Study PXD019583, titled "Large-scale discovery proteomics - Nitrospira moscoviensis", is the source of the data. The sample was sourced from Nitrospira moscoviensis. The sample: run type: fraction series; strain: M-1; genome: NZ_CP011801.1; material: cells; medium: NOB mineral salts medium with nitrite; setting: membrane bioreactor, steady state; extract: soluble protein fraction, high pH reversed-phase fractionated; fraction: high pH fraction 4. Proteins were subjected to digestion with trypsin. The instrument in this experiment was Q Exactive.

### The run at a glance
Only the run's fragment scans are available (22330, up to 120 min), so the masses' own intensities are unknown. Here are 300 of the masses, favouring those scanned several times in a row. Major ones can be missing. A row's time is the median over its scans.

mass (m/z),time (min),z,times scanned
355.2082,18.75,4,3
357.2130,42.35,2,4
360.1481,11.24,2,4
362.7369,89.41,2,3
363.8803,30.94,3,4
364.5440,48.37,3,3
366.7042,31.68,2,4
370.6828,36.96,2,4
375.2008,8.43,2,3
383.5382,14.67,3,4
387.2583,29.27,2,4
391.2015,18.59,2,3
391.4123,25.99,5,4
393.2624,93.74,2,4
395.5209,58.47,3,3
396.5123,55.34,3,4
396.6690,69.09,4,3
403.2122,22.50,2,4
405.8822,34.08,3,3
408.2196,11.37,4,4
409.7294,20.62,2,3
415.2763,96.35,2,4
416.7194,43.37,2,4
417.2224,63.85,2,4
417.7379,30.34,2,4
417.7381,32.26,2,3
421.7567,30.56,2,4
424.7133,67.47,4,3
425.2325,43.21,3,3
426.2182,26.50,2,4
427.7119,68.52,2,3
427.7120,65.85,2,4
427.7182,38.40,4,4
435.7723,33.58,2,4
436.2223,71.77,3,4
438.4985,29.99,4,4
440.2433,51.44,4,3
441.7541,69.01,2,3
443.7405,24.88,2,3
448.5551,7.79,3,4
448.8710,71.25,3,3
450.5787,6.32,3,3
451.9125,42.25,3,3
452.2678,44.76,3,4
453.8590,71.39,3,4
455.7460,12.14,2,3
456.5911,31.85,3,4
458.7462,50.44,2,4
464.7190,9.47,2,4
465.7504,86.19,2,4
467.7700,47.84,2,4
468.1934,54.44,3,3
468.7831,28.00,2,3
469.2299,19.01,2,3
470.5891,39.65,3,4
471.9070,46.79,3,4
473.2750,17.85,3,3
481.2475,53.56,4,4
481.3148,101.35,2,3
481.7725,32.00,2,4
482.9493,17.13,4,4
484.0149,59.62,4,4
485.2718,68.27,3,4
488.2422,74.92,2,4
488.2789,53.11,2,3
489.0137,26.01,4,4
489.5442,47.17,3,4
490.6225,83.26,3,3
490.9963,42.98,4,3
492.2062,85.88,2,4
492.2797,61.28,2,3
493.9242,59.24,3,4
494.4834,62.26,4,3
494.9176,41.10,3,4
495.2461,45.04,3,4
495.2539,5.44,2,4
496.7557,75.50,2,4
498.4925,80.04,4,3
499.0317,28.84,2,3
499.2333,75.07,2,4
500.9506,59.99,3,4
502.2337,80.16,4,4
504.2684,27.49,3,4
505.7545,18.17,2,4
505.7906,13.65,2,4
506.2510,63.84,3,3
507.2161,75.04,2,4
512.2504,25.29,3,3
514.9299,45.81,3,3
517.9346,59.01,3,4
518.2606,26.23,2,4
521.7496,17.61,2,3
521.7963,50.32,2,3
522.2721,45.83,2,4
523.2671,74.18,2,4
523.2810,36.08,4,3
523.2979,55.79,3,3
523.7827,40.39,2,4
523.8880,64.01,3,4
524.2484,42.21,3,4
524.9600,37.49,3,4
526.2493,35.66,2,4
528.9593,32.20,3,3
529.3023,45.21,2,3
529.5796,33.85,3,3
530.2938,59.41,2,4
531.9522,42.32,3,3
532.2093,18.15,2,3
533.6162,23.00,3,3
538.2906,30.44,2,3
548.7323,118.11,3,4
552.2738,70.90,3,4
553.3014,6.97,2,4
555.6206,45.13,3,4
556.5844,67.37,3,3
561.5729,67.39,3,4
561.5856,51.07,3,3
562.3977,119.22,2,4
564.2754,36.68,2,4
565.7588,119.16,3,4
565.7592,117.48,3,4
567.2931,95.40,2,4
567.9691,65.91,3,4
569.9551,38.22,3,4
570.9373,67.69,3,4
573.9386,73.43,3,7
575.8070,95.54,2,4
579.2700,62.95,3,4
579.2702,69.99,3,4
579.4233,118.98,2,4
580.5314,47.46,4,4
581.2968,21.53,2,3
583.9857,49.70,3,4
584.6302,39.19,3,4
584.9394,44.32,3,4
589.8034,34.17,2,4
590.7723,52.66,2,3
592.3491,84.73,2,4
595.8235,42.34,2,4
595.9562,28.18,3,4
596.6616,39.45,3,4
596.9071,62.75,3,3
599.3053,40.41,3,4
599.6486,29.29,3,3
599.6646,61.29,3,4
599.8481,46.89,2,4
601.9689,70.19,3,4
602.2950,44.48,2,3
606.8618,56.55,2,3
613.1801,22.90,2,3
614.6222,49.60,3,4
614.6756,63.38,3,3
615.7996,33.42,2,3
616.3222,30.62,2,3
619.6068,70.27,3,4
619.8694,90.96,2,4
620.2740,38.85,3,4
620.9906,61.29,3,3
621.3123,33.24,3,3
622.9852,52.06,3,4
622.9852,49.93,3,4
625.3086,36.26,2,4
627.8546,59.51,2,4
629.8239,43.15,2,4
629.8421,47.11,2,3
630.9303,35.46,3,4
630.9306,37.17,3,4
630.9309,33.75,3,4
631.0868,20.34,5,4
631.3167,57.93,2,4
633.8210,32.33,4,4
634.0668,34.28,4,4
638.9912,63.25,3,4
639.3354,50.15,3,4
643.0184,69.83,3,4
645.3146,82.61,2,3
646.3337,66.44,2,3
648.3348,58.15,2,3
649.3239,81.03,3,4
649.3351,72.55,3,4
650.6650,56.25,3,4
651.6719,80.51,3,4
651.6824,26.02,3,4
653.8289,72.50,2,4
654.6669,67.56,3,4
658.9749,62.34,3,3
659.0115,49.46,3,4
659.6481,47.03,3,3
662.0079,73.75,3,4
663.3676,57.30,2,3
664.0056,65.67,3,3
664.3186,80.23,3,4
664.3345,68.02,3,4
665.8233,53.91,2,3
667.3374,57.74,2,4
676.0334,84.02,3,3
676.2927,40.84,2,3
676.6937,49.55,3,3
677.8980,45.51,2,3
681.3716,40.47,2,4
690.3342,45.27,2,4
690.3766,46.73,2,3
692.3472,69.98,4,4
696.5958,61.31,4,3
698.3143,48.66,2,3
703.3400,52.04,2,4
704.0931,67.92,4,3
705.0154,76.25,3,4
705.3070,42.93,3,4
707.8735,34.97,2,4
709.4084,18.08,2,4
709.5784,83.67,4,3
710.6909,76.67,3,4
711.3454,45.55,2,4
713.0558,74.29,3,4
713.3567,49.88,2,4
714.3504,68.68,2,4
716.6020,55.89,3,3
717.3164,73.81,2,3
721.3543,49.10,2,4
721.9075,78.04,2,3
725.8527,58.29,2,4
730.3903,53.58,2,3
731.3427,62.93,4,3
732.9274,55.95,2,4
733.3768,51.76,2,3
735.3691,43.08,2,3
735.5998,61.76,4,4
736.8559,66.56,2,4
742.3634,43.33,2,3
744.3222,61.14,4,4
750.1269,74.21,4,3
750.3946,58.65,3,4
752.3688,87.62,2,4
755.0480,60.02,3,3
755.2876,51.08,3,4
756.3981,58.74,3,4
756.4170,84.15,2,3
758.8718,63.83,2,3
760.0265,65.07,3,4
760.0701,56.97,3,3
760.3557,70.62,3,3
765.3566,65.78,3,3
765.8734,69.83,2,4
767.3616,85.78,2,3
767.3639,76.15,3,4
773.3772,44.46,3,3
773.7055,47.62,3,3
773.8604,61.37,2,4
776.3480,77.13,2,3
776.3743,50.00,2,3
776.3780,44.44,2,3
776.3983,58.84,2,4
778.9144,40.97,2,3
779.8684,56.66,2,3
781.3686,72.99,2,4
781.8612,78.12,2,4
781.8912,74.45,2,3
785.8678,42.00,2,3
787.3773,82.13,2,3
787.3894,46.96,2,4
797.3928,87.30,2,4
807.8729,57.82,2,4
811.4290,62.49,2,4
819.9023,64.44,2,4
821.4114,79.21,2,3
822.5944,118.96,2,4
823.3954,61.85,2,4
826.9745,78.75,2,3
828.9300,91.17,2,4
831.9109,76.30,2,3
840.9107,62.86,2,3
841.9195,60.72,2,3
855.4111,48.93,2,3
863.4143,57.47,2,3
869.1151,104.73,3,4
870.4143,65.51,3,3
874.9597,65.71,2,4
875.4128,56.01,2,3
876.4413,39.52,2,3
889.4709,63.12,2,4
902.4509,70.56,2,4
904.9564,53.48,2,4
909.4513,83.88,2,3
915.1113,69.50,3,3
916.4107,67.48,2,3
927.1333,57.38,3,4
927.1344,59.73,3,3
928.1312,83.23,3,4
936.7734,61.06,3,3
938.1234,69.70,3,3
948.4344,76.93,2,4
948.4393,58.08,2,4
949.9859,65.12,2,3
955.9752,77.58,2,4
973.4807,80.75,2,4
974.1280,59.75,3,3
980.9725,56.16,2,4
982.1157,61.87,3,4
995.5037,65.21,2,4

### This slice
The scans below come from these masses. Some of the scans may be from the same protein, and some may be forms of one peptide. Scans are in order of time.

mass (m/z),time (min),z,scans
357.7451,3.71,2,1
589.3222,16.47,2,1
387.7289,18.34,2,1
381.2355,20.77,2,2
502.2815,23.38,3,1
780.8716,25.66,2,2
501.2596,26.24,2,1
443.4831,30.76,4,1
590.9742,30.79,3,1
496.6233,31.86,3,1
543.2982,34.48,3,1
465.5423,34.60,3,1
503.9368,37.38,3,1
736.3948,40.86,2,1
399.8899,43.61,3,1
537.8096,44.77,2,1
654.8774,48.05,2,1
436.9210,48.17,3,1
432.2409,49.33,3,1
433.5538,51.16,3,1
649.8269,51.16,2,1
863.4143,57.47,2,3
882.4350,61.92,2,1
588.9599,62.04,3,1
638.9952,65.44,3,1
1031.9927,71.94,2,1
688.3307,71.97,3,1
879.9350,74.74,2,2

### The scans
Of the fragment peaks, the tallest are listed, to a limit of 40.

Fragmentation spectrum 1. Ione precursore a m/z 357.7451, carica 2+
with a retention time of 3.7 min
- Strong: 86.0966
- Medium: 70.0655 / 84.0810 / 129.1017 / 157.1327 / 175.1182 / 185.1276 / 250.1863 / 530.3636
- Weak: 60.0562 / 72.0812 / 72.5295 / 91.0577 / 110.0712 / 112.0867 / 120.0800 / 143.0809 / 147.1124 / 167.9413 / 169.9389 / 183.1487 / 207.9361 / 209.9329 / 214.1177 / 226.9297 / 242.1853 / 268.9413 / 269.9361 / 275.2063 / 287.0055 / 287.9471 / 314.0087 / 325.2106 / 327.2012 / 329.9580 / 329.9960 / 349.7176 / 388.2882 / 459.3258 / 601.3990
Peak annotations: 147.11 y1 | 275.21 y2 | 388.29 y3 | 459.33 y4 | 530.36 y5 | 601.40 y6 | 185.13 b2 | 327.20 b4 | 129.10 y1-18 | 157.13 a2 | 143.08 internal AA | 214.12 internal AAA | 242.19 internal LK | 84.08 imm. K-17 | 86.10 imm. L/I
Candidate peptides:
  LAAALKK, probability 0.99
Protein: Dienelactone hydrolase-like enzyme (NITMOv2_1414, A0A0K2GA41)

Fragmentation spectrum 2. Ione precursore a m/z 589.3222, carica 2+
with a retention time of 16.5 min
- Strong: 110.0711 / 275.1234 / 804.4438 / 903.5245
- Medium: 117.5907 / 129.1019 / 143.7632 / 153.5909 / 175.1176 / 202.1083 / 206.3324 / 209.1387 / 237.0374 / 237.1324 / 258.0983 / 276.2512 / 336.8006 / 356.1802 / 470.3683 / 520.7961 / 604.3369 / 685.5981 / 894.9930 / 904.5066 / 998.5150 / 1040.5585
Peak annotations: 175.12 y1 | 604.34 y6 | 804.44 y8 | 903.52 y9 | 1040.56 y10 | 520.80 y10^2 | 275.12 b2 | 356.18 b3-18 | 209.14 internal HV-28 | 237.13 internal HV | 110.07 imm. H
Candidate peptides:
  HHVTVTALSGR, probability 0.99
Protein: Ribosomal RNA small subunit methyltransferase E (NITMOv2_2478, A0A0K2GD58)

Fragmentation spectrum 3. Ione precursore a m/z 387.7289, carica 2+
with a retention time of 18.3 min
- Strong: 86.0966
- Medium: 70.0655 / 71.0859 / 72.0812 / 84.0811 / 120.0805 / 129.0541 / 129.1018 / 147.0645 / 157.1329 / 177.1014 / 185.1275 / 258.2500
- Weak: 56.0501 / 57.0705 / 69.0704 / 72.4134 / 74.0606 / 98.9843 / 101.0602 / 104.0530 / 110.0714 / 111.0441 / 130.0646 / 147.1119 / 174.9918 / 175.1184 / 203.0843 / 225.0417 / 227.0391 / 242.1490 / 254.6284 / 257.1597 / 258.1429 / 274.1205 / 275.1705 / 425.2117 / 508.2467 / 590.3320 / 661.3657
Peak annotations: 147.11 y1 | 275.17 y2 | 590.33 y5 | 661.37 y6 | 185.13 b2 | 129.10 y1-18 | 257.16 y2-18 | 258.14 y2-17 | 157.13 a2 | 274.12 internal AAM | 84.08 imm. K-17 | 86.10 imm. L/I | 104.05 imm. M
Candidate peptides:
  IAAMIQK, probability 0.98
Protein: Calcium-transporting ATPase (yloB, A0A0K2GI47)

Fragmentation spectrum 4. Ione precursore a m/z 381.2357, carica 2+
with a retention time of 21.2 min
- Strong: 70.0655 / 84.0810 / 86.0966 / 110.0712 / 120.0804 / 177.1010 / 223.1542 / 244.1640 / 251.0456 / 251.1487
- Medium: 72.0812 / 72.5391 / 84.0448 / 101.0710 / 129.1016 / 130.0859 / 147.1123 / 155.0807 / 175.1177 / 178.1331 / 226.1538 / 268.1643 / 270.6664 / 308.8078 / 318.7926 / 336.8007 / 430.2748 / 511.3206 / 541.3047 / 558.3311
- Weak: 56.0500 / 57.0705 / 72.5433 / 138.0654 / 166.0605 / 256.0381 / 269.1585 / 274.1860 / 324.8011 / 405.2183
Peak annotations: 147.11 y1 | 244.16 y2 | 511.32 y5 | 251.15 b2 | 405.22 b4 | 129.10 y1-18 | 130.09 y1-17 | 226.15 y2-18 | 223.15 a2 | 155.08 internal PG | 268.16 internal IPG | 70.07 imm. P | 84.08 imm. K-17 | 86.10 imm. L/I | 110.07 imm. H
Candidate peptides:
  HIPGLPK, probability 0.98
Protein: IrrE N-terminal-like domain-containing protein (NITMOv2_2936, A0A0K2GEG0)

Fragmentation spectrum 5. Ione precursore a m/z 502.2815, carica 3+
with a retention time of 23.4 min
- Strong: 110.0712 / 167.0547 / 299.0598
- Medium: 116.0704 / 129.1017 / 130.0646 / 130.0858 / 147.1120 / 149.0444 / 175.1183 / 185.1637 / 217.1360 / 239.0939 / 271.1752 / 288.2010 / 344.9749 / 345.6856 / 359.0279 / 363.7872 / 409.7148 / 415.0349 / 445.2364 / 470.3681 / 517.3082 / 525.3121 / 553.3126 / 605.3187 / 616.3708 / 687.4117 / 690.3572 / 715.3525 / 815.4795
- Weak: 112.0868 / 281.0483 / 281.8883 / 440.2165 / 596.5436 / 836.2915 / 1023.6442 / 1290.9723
Peak annotations: 175.12 y1 | 517.31 y5 | 616.37 y6 | 687.41 y7 | 815.48 y8 | 440.22 b4 | 553.31 b5 | 690.36 b6 | 345.69 b6^2 | 409.71 b7^2 | 445.24 b8^2 | 525.31 a5 | 110.07 imm. H | 112.09 imm. R-17
Candidate peptides:
  RGEPLHQAVVTAAR, probability 0.99
Protein: Acriflavin resistance protein acrB (acrB, A0A0K2G7X4)

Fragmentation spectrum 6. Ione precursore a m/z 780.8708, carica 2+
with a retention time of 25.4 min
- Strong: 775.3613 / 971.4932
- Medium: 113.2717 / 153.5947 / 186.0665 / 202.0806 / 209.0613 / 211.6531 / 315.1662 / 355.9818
Peak annotations: 775.36 y8 | 971.49 y10 | 202.08 b2 | 315.17 b3
Candidate peptides:
  NSLM[Oxidation]QPVPSGSSQGR, probability 0.90
Protein: Uncharacterized protein (NITMOv2_1370, A0A0K2GB31)

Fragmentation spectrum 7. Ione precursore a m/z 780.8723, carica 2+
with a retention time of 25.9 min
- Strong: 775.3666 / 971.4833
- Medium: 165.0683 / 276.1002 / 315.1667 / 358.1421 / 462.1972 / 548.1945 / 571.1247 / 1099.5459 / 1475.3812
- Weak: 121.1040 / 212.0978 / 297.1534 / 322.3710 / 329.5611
The same precursor as scan 6 and at about the same time. Shared peaks include scan 6's b3, y8 and y10.
Peak annotations: 775.37 y8 | 971.48 y10 | 1099.55 y11 | 315.17 b3 | 462.20 b4 | 297.15 b3-18 | 276.10 internal M[Oxidation]Q
Candidate peptides:
  NSLM[Oxidation]QPVPSGSSQGR, probability 0.90
Protein: Uncharacterized protein (NITMOv2_1370, A0A0K2GB31)

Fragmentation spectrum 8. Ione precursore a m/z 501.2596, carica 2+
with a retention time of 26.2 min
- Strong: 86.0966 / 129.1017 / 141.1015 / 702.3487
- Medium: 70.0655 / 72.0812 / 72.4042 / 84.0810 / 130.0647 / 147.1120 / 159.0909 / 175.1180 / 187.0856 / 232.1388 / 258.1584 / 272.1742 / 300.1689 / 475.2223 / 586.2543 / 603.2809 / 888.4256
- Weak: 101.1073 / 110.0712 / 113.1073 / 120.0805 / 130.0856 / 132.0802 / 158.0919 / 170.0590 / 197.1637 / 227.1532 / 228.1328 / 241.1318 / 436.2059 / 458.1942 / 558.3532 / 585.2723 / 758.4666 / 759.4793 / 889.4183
Peak annotations: 175.12 y1 | 232.14 y2 | 475.22 y4 | 603.28 y5 | 702.35 y6 | 888.43 y7 | 300.17 b2 | 158.09 y1-17 | 458.19 y4-17 | 585.27 y5-18 | 586.25 y5-17 | 436.21 y7-17^2 | 272.17 a2 | 228.13 internal VQ | 72.08 imm. V | 86.10 imm. L/I | 159.09 imm. W
Candidate peptides:
  IWVQNEGR, probability 0.99
Protein: Uncharacterized protein (NITMOv2_1370, A0A0K2GB31)

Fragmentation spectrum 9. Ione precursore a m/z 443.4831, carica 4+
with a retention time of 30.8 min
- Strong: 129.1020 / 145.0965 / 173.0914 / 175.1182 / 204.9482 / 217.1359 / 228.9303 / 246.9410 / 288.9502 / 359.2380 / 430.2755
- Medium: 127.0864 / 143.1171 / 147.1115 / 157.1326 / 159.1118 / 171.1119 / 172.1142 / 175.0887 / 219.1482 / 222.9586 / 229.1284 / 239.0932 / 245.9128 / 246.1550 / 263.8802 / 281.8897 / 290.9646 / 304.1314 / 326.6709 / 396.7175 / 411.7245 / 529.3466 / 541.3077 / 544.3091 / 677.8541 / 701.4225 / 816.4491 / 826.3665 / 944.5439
Peak annotations: 175.12 y1 | 246.16 y2 | 359.24 y3 | 430.28 y4 | 529.35 y5 | 701.42 y7 | 816.45 y8 | 944.54 y9 | 541.31 y10^2 | 677.85 y13^2 | 173.09 b2 | 304.13 b3 | 229.13 y2-17 | 145.10 a2 | 143.12 internal AV-28 | 171.11 internal AV
Candidate peptides:
  TAMITGDHKDTAVAIAR, probability 0.99
Protein: Calcium-transporting ATPase (yloB, A0A0K2GI47)

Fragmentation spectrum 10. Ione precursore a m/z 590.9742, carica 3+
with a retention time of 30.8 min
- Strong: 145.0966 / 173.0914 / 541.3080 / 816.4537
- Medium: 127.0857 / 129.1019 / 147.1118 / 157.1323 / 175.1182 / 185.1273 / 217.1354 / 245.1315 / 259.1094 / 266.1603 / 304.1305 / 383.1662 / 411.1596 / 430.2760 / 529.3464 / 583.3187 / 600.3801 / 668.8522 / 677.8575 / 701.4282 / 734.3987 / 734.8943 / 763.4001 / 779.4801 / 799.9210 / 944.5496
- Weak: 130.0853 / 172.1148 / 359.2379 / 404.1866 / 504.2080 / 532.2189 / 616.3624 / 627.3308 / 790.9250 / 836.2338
The same neutral mass as scan 9, in a different charge state and at about the same time. Shared peaks include that scan's y3, y4, y5, y7, y8, y9, y10^2 and y13^2.
Peak annotations: 175.12 y1 | 359.24 y3 | 430.28 y4 | 529.35 y5 | 600.38 y6 | 701.43 y7 | 816.45 y8 | 944.55 y9 | 541.31 y10^2 | 627.33 y12^2 | 677.86 y13^2 | 734.40 y14^2 | 799.92 y15^2 | 173.09 b2 | 304.13 b3 | 668.85 y13-18^2 | 145.10 a2 | 157.13 internal AI-28 | 185.13 internal AI | 217.14 internal MI-28 | 245.13 internal MI | 266.16 internal HK | 411.16 internal TGDH | 734.89 y14^2+i
Candidate peptides:
  TAMITGDHKDTAVAIAR, probability 0.99
Protein: Calcium-transporting ATPase (yloB, A0A0K2GI47)

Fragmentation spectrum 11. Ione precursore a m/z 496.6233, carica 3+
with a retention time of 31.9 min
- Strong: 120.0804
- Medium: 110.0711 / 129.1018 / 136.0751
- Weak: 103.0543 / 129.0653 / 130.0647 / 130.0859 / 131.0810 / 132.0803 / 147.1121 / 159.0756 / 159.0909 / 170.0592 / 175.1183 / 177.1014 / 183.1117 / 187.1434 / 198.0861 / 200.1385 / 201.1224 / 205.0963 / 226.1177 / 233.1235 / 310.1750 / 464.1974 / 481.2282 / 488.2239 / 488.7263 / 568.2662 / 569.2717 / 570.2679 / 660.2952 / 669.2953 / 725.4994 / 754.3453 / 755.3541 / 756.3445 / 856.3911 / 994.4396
Peak annotations: 175.12 y1 | 725.50 y6 | 200.14 y3-17^2 | 201.12 a2 | 136.08 imm. Y
Candidate peptides:
  EVGAYDKPVLLKR, probability 0.60
  M[Oxidation]PRSVIRAMGLIK, probability 0.10
  other, probability 0.30
More than one peptide fits the precursor and some of the fragments.
Protein: Phospho-2-dehydro-3-deoxyheptonate aldolase (aroF, A0A0K2G860), if the peptide is right

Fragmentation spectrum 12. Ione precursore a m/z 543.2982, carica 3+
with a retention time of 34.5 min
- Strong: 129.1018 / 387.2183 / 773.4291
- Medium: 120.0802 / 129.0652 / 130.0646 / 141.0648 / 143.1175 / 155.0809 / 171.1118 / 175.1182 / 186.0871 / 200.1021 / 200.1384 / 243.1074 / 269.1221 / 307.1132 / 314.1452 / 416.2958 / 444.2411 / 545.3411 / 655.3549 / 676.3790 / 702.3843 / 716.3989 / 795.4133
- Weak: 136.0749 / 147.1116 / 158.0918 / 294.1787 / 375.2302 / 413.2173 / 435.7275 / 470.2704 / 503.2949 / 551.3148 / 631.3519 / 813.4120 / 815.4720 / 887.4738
Peak annotations: 175.12 y1 | 375.23 y3 | 503.29 y4 | 631.35 y5 | 702.38 y6 | 815.47 y7 | 470.27 b4 | 655.35 b6 | 813.41 b8 | 158.09 y1-17 | 795.41 b8-18
Candidate peptides:
  RIAEANASLAQQSLR, probability 0.99
Protein: Calcium-transporting ATPase (yloB, A0A0K2GI47)

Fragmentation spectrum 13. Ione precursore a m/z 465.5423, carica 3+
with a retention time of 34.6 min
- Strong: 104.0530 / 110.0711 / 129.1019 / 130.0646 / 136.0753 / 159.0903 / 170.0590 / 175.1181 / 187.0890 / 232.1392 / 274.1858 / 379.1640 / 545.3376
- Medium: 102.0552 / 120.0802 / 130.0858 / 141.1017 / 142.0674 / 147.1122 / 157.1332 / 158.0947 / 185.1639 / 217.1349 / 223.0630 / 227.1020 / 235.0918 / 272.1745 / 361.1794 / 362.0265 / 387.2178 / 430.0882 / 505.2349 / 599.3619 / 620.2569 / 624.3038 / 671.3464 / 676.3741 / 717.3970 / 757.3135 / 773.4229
Peak annotations: 175.12 y1 | 232.14 y2 | 505.23 y5 | 620.26 y6 | 757.31 y7 | 379.16 y7^2 | 158.09 y1-17 | 235.09 a2 | 104.05 imm. M | 110.07 imm. H | 136.08 imm. Y
Candidate peptides:
  MMIYVHDSADGR, probability 0.90
Protein: Putative Permease, YjgP/YjgQ family (NITMOv2_1859, A0A0K2GBN2)

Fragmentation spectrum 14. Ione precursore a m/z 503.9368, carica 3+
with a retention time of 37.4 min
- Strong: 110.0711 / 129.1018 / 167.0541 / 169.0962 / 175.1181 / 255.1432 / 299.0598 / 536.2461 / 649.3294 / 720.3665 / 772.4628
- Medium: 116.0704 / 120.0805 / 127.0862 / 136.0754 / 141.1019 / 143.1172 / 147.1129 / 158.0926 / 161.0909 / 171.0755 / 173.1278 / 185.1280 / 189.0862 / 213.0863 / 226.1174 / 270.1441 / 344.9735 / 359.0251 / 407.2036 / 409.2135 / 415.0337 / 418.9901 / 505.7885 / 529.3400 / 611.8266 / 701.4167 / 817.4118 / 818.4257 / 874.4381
Peak annotations: 175.12 y1 | 772.46 y7 | 505.79 y9^2 | 611.83 y11^2 | 189.09 b2 | 158.09 y1-17 | 171.08 b2-18 | 270.14 b3-18 | 161.09 a2 | 110.07 imm. H
Candidate peptides:
  STVPDTHAQTLLAR, probability 0.90
Protein: Epoxyqueuosine reductase (queG, A0A0K2G919)

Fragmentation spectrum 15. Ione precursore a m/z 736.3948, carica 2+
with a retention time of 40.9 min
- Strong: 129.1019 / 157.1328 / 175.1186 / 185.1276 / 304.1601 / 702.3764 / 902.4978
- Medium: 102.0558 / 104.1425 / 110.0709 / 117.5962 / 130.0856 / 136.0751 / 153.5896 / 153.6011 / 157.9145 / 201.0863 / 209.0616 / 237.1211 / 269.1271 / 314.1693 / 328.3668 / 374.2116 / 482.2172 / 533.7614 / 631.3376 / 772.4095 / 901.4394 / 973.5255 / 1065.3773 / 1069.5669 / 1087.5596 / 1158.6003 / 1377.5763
Against scan 12, the neutral mass is about 156.10 Da lighter. Recurring here: that scan's y1, y5 and y6. Shifted by that mass: that scan's b4 to 314.17 (b3 here).
Peak annotations: 175.12 y1 | 631.34 y5 | 702.38 y6 | 902.50 y8 | 973.53 y9 | 1087.56 y10 | 1158.60 y11 | 185.13 b2 | 314.17 b3 | 1069.57 y10-18 | 482.22 b5-17 | 157.13 a2 | 201.09 internal AE
Candidate peptides:
  IAEANASLAQQSLR, probability 0.90
Protein: Calcium-transporting ATPase (yloB, A0A0K2GI47)

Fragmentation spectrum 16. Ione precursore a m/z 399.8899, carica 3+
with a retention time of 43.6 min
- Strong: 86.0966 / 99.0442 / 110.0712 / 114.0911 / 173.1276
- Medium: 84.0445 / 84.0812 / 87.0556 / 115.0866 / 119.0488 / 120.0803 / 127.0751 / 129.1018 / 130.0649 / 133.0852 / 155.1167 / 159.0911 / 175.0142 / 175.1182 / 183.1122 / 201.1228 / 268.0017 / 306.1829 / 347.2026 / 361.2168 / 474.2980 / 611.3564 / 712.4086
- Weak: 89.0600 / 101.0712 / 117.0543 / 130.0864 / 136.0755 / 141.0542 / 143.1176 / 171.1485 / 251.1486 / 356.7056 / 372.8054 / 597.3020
Peak annotations: 175.12 y1 | 361.22 y3 | 474.30 y4 | 611.36 y5 | 306.18 y5^2 | 712.41 y6 | 356.71 y6^2 | 201.12 b2 | 183.11 b2-18 | 173.13 a2 | 251.15 internal HL | 86.10 imm. L/I | 110.07 imm. H
Candidate peptides:
  SIADVTHLSVR, probability 0.99
Protein: UvrABC system protein A (uvrA, A0A0K2G7P1)

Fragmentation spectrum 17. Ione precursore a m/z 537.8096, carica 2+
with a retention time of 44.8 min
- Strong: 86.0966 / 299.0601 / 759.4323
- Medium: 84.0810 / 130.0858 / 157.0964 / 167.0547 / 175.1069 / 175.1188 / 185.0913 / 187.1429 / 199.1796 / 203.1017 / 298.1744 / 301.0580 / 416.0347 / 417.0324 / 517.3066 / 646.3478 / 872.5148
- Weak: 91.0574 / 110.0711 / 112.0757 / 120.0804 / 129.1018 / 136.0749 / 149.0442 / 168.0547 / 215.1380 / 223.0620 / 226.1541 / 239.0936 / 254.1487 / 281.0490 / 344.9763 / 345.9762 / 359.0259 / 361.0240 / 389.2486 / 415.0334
Peak annotations: 175.12 y1 | 389.25 y3 | 517.31 y4 | 646.35 y5 | 759.43 y6 | 872.51 y7 | 203.10 b2 | 185.09 b2-18 | 298.17 b3-18 | 175.11 a2 | 187.14 internal TL-28 | 215.14 internal TL | 86.10 imm. L/I
Candidate peptides:
  TTLLEQTIR, probability 0.99
Protein: Hydrogenase nickel incorporation protein (hypB, A0A088ND36)

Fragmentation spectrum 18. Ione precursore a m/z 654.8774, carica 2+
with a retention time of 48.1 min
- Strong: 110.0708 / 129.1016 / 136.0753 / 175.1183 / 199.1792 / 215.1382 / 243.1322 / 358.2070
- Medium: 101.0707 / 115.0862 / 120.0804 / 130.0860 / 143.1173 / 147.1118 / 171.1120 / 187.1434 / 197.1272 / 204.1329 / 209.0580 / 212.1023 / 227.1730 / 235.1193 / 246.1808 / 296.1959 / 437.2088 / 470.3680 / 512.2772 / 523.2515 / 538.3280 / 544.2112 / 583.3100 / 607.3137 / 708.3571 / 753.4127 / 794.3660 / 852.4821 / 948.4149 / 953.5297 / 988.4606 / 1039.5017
Peak annotations: 147.11 y1 | 246.18 y2 | 512.28 y4 | 583.31 y5 | 753.41 y7 | 852.48 y8 | 953.53 y9 | 243.13 b2 | 129.10 y1-18 | 130.09 y1-17 | 538.33 b5-18 | 215.14 a2 | 437.21 internal AHEV | 110.07 imm. H
Candidate peptides:
  LELTVGIAHEVK, probability 0.99
Protein: Phospho-2-dehydro-3-deoxyheptonate aldolase (aroF, A0A0K2G860)

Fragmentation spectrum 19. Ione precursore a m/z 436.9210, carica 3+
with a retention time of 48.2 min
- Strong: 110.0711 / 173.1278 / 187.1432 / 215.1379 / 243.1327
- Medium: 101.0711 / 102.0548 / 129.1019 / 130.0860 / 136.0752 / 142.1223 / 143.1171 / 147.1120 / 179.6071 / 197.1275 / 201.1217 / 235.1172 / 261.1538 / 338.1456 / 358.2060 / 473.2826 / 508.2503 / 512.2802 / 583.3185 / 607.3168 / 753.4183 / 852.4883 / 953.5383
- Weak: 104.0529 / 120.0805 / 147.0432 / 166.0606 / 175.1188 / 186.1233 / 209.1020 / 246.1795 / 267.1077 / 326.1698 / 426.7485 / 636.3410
Same neutral mass as scan 18, at another charge and at about the same time. Shared peaks include scan 18's b2, y1, y2, y4, y5, y7, y8 and y9.
Peak annotations: 147.11 y1 | 246.18 y2 | 512.28 y4 | 583.32 y5 | 753.42 y7 | 852.49 y8 | 426.75 y8^2 | 953.54 y9 | 243.13 b2 | 129.10 y1-18 | 130.09 y1-17 | 215.14 a2 | 173.13 internal TV-28 | 201.12 internal TV | 209.10 internal AH | 267.11 internal HE | 338.15 internal AHE | 102.05 imm. E | 110.07 imm. H
Candidate peptides:
  LELTVGIAHEVK, probability 0.99
Protein: Phospho-2-dehydro-3-deoxyheptonate aldolase (aroF, A0A0K2G860)

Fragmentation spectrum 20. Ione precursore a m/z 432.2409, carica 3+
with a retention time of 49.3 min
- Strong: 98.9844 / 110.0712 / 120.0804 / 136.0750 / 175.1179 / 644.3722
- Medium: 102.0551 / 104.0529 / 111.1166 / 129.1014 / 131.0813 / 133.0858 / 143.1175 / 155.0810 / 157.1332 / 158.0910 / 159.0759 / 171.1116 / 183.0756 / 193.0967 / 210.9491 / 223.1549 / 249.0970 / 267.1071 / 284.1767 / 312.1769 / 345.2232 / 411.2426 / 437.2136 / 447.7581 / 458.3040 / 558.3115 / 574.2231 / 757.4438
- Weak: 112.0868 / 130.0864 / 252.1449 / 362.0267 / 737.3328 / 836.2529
Peak annotations: 175.12 y1 | 345.22 y3 | 458.30 y4 | 644.37 y6 | 757.44 y7 | 447.76 y8^2 | 159.08 b2 | 158.09 y1-17 | 131.08 a2 | 437.21 internal GLEH | 102.06 imm. E | 110.07 imm. H | 112.09 imm. R-17
Candidate peptides:
  TGLEHIGEIGLR, probability 0.99
Protein: RND-type efflux transporter, transmembrane pump (NITMOv2_3976, A0A0K2GHC6)

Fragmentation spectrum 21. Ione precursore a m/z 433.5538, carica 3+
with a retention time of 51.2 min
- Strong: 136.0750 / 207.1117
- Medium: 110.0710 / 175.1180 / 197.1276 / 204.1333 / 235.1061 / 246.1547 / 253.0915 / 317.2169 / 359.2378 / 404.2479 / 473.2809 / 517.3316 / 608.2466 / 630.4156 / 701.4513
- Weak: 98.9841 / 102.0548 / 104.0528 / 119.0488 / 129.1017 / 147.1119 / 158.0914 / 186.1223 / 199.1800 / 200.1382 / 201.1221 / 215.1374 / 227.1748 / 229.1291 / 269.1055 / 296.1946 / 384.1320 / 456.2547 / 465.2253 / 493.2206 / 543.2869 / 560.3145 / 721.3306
Peak annotations: 175.12 y1 | 246.15 y2 | 359.24 y3 | 473.28 y4 | 560.31 y5 | 158.09 y1-17 | 229.13 y2-17 | 456.25 y4-17 | 543.29 y5-17 | 493.22 b4-18 | 608.25 b5-18 | 721.33 b6-18 | 102.05 a1 | 215.14 a2 | 384.13 internal MHD | 104.05 imm. M | 110.07 imm. H
Candidate peptides:
  ELMHDLSNIAR, probability 0.99
Protein: Phospho-2-dehydro-3-deoxyheptonate aldolase (aroF, A0A0K2G860)
Probably mixed in: YAILSLGK/2 at m/z 432.76, with 147.11 y1 | 204.13 y2 | 235.11 b2 | 317.22 y3 | 404.25 y4 | 517.33 y5 | 630.42 y6 | 701.45 y7

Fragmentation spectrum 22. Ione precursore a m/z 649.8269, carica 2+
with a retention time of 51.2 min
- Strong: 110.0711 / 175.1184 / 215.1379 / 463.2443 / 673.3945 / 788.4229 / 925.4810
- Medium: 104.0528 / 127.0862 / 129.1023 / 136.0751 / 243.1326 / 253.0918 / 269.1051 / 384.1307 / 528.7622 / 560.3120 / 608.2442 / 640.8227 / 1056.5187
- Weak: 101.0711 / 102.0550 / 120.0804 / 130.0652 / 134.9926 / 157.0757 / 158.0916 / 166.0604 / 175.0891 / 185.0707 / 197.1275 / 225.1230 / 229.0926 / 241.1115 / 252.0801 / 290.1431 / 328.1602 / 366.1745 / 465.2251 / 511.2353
Peak annotations: 175.12 y1 | 560.31 y5 | 673.39 y6 | 788.42 y7 | 925.48 y8 | 463.24 y8^2 | 1056.52 y9 | 528.76 y9^2 | 243.13 b2 | 511.24 b4 | 158.09 y1-17 | 225.12 b2-18 | 608.24 b5-18 | 102.06 a1 | 215.14 a2 | 640.82 p-18^2 | 241.11 internal MH-28 | 253.09 internal HD | 269.11 internal MH | 366.17 internal HDL | 384.13 internal MHD | 104.05 imm. M | 110.07 imm. H
Candidate peptides:
  ELMHDLSNIAR, probability 0.99
Protein: Phospho-2-dehydro-3-deoxyheptonate aldolase (aroF, A0A0K2G860)

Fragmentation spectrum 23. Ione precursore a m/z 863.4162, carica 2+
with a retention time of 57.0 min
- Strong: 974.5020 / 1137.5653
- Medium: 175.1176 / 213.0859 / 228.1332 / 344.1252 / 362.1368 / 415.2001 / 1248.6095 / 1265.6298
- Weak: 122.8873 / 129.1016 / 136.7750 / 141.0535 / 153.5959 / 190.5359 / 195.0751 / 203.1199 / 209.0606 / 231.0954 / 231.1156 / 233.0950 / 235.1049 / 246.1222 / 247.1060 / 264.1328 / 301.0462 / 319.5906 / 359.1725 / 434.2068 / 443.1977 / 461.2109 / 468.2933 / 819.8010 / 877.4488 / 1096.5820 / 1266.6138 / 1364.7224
Peak annotations: 175.12 y1 | 877.45 y8 | 974.50 y9 | 1137.57 y10 | 1265.63 y11 | 231.10 b2 | 362.14 b3 | 461.21 b4 | 1248.61 y11-17 | 213.09 b2-18 | 344.13 b3-18 | 443.20 b4-18 | 203.12 internal MV-28 | 228.13 internal VQ | 231.12 internal MV | 233.10 internal TM | 359.17 internal MVQ
Candidate peptides:
  ETMVQYPSGQVMTVR, probability 0.99
Protein: Dienelactone hydrolase-like enzyme (NITMOv2_1414, A0A0K2GA41)

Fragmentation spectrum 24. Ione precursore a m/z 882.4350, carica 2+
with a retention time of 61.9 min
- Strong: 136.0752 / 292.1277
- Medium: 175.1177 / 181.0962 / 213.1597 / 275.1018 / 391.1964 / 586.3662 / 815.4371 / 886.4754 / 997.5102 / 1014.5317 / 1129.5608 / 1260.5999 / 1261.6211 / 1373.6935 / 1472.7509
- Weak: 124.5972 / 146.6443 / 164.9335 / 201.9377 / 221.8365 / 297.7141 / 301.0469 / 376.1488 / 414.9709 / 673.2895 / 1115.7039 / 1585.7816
Peak annotations: 175.12 y1 | 586.37 y5 | 815.44 y7 | 886.48 y8 | 1014.53 y9 | 1129.56 y10 | 1260.60 y11 | 1373.69 y12 | 1472.75 y13 | 292.13 b2 | 391.20 b3 | 997.51 y9-17 | 275.10 b2-17 | 213.16 internal VL | 136.08 imm. Y
Candidate peptides:
  YQVLMDQANDQVALR, probability 0.99
Protein: Putative Permease, YjgP/YjgQ family (NITMOv2_1859, A0A0K2GBN2)

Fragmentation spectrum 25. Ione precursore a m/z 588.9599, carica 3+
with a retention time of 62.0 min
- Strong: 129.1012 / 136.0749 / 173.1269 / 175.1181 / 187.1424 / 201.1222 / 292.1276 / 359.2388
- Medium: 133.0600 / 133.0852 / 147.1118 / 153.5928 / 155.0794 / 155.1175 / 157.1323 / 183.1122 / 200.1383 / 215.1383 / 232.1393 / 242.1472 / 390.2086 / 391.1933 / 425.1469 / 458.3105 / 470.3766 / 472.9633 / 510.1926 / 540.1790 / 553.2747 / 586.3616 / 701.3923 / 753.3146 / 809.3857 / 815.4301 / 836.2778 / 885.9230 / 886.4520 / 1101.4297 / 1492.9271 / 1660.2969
Peak annotations: 175.12 y1 | 359.24 y3 | 458.31 y4 | 586.36 y5 | 701.39 y6 | 815.43 y7 | 292.13 b2 | 391.19 b3 | 136.07 imm. Y
Candidate peptides:
  YQVLMDQANDQVALR via the M+1 peak, probability 0.98
Protein: Putative Permease, YjgP/YjgQ family (NITMOv2_1859, A0A0K2GBN2)

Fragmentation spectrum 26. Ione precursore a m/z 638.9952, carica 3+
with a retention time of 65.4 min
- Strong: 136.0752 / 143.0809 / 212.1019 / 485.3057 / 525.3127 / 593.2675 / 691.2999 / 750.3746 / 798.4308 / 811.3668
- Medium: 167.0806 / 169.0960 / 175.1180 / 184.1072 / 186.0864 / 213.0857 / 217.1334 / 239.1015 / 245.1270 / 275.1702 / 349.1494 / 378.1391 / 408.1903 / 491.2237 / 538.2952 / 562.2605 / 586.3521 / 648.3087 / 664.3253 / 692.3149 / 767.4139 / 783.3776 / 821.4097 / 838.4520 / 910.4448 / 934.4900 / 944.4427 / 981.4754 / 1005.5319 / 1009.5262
Peak annotations: 175.12 y1 | 538.30 y4 | 750.37 y6 | 821.41 y7 | 934.49 y8 | 1005.53 y9 | 648.31 b6 | 811.37 b7 | 910.44 b8 | 981.48 b9 | 245.13 y2-17 | 408.19 y3-17 | 783.38 a7 | 136.08 imm. Y
Candidate peptides:
  RYAAEGYVAIAPDLYSR, probability 0.99
Protein: Dienelactone hydrolase-like enzyme (NITMOv2_1414, A0A0K2GA41)
Probably mixed in: AAAPFYGQVPNPDTPLQK/3 at m/z 638.66, with 143.08 b2 | 275.17 y2 | 485.31 y4 | 586.35 y5 | 798.43 y7 | 1009.53 y9

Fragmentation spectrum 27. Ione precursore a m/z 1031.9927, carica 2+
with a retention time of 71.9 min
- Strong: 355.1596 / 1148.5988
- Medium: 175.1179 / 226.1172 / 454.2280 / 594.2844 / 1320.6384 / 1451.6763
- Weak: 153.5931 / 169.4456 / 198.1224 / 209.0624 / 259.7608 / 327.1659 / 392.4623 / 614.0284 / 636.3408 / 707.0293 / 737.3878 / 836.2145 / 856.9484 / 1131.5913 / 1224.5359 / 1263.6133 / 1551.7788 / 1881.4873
Peak annotations: 175.12 y1 | 636.34 y5 | 737.39 y6 | 1148.60 y10 | 1263.61 y11 | 1320.64 y12 | 1451.68 y13 | 594.28 b6-18 | 198.12 internal PQ-28 | 226.12 internal PQ | 327.17 internal TPQ | 355.16 internal PQE | 454.23 internal PQEV
Candidate peptides:
  GTPQEVMGDPNSLTGQYLR, probability 0.90
Protein: UvrABC system protein A (uvrA, A0A0K2G7P1)

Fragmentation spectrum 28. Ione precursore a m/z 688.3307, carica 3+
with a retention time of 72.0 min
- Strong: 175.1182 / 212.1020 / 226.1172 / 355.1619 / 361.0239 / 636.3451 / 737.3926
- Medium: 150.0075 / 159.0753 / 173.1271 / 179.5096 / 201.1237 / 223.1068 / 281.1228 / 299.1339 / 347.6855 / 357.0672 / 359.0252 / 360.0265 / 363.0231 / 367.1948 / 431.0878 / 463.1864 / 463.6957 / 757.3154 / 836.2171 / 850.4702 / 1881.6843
The same neutral mass as scan 27, in a different charge state and at about the same time. The peaks in common include that scan's y1, y5 and y6.
Peak annotations: 175.12 y1 | 636.35 y5 | 737.39 y6 | 850.47 y7 | 159.08 b2 | 281.12 internal PNS-18 | 299.13 internal PNS | 355.16 internal PQE
Candidate peptides:
  GTPQEVMGDPNSLTGQYLR, probability 0.90
Protein: UvrABC system protein A (uvrA, A0A0K2G7P1)

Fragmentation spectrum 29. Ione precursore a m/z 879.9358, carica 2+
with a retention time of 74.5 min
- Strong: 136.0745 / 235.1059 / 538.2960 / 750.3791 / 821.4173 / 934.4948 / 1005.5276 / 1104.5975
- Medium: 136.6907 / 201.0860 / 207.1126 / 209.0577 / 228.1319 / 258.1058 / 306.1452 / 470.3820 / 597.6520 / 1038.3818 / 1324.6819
Against scan 26, this peptide measures about 156.11 Da lighter. The peaks in common include that scan's y4, y6, y7, y8 and y9.
Peak annotations: 538.30 y4 | 750.38 y6 | 821.42 y7 | 934.49 y8 | 1005.53 y9 | 1104.60 y10 | 1324.68 y12 | 235.11 b2 | 306.15 b3 | 207.11 a2 | 201.09 internal AE | 258.11 internal AEG | 136.07 imm. Y
Candidate peptides:
  YAAEGYVAIAPDLYSR, probability 0.99
Protein: Dienelactone hydrolase-like enzyme (NITMOv2_1414, A0A0K2GA41)

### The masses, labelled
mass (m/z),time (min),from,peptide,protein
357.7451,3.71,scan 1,LAAALKK,Dienelactone hydrolase-like enzyme (A0A0K2GA41)
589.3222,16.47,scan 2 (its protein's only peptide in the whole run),HHVTVTALSGR,Ribosomal RNA small subunit methyltransferase E (A0A0K2GD58) (rests on one peptide)
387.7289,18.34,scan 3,IAAMIQK,yloB
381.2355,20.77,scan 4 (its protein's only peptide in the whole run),HIPGLPK,IrrE N-terminal-like domain-containing protein (A0A0K2GEG0) (rests on one peptide)
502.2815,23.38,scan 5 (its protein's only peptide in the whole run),RGEPLHQAVVTAAR,acrB (rests on one peptide)
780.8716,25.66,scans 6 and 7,NSLM[Oxidation]QPVPSGSSQGR,Uncharacterized protein (A0A0K2GB31)
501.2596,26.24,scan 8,IWVQNEGR,Uncharacterized protein (A0A0K2GB31)
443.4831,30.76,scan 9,TAMITGDHKDTAVAIAR,yloB
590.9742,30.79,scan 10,TAMITGDHKDTAVAIAR,yloB
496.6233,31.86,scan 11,EVGAYDKPVLLKR (uncertain),"aroF, if the peptide is right"
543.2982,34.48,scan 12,RIAEANASLAQQSLR,yloB
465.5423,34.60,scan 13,MMIYVHDSADGR,"Putative Permease, YjgP/YjgQ family (A0A0K2GBN2)"
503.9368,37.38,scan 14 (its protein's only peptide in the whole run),STVPDTHAQTLLAR,queG (rests on one peptide)
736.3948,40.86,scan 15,IAEANASLAQQSLR,yloB
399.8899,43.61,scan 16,SIADVTHLSVR,uvrA
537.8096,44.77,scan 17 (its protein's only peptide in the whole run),TTLLEQTIR,hypB (rests on one peptide)
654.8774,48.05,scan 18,LELTVGIAHEVK,aroF
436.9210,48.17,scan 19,LELTVGIAHEVK,aroF
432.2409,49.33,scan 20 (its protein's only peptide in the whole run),TGLEHIGEIGLR,"RND-type efflux transporter, transmembrane pump (A0A0K2GHC6) (rests on one peptide)"
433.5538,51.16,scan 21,ELMHDLSNIAR,aroF
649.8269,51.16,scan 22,ELMHDLSNIAR,aroF
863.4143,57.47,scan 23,ETMVQYPSGQVMTVR,Dienelactone hydrolase-like enzyme (A0A0K2GA41)
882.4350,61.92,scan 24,YQVLMDQANDQVALR,"Putative Permease, YjgP/YjgQ family (A0A0K2GBN2)"
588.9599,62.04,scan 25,YQVLMDQANDQVALR via the M+1 peak,"Putative Permease, YjgP/YjgQ family (A0A0K2GBN2)"
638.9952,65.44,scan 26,RYAAEGYVAIAPDLYSR,Dienelactone hydrolase-like enzyme (A0A0K2GA41)
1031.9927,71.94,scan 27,GTPQEVMGDPNSLTGQYLR,uvrA
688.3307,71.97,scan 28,GTPQEVMGDPNSLTGQYLR,uvrA
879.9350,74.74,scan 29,YAAEGYVAIAPDLYSR,Dienelactone hydrolase-like enzyme (A0A0K2GA41)

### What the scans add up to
- Scans 1, 23, 26 and 29: 4 peptides of Dienelactone hydrolase-like enzyme (NITMOv2_1414, A0A0K2GA41). These scans cover residues 7-21, 55-71 and 182-188 of its 235 residues.
- Scans 3, 9, 10, 12 and 15: 4 peptides of Calcium-transporting ATPase (yloB, A0A0K2GI47). These scans cover residues 230-236, 515-529 and 583-599 of its 924 residues.
- Scans 6, 7 and 8: 2 peptides of Uncharacterized protein (NITMOv2_1370, A0A0K2GB31). These scans cover residues 74-81 and 149-163 of its 232 residues.
- Scans 13, 24 and 25: 2 peptides of Putative Permease, YjgP/YjgQ family (NITMOv2_1859, A0A0K2GBN2). These scans cover residues 160-171 and 195-209 of its 363 residues.
- Scans 16, 27 and 28: 2 peptides of UvrABC system protein A (uvrA, A0A0K2G7P1). These scans cover residues 324-334 and 472-490 of its 836 residues.
- Scans 18, 19, 21 and 22: 2 peptides of Phospho-2-dehydro-3-deoxyheptonate aldolase (aroF, A0A0K2G860). These scans cover residues 107-118 and 321-331 of its 337 residues. Scan 11 may belong here too.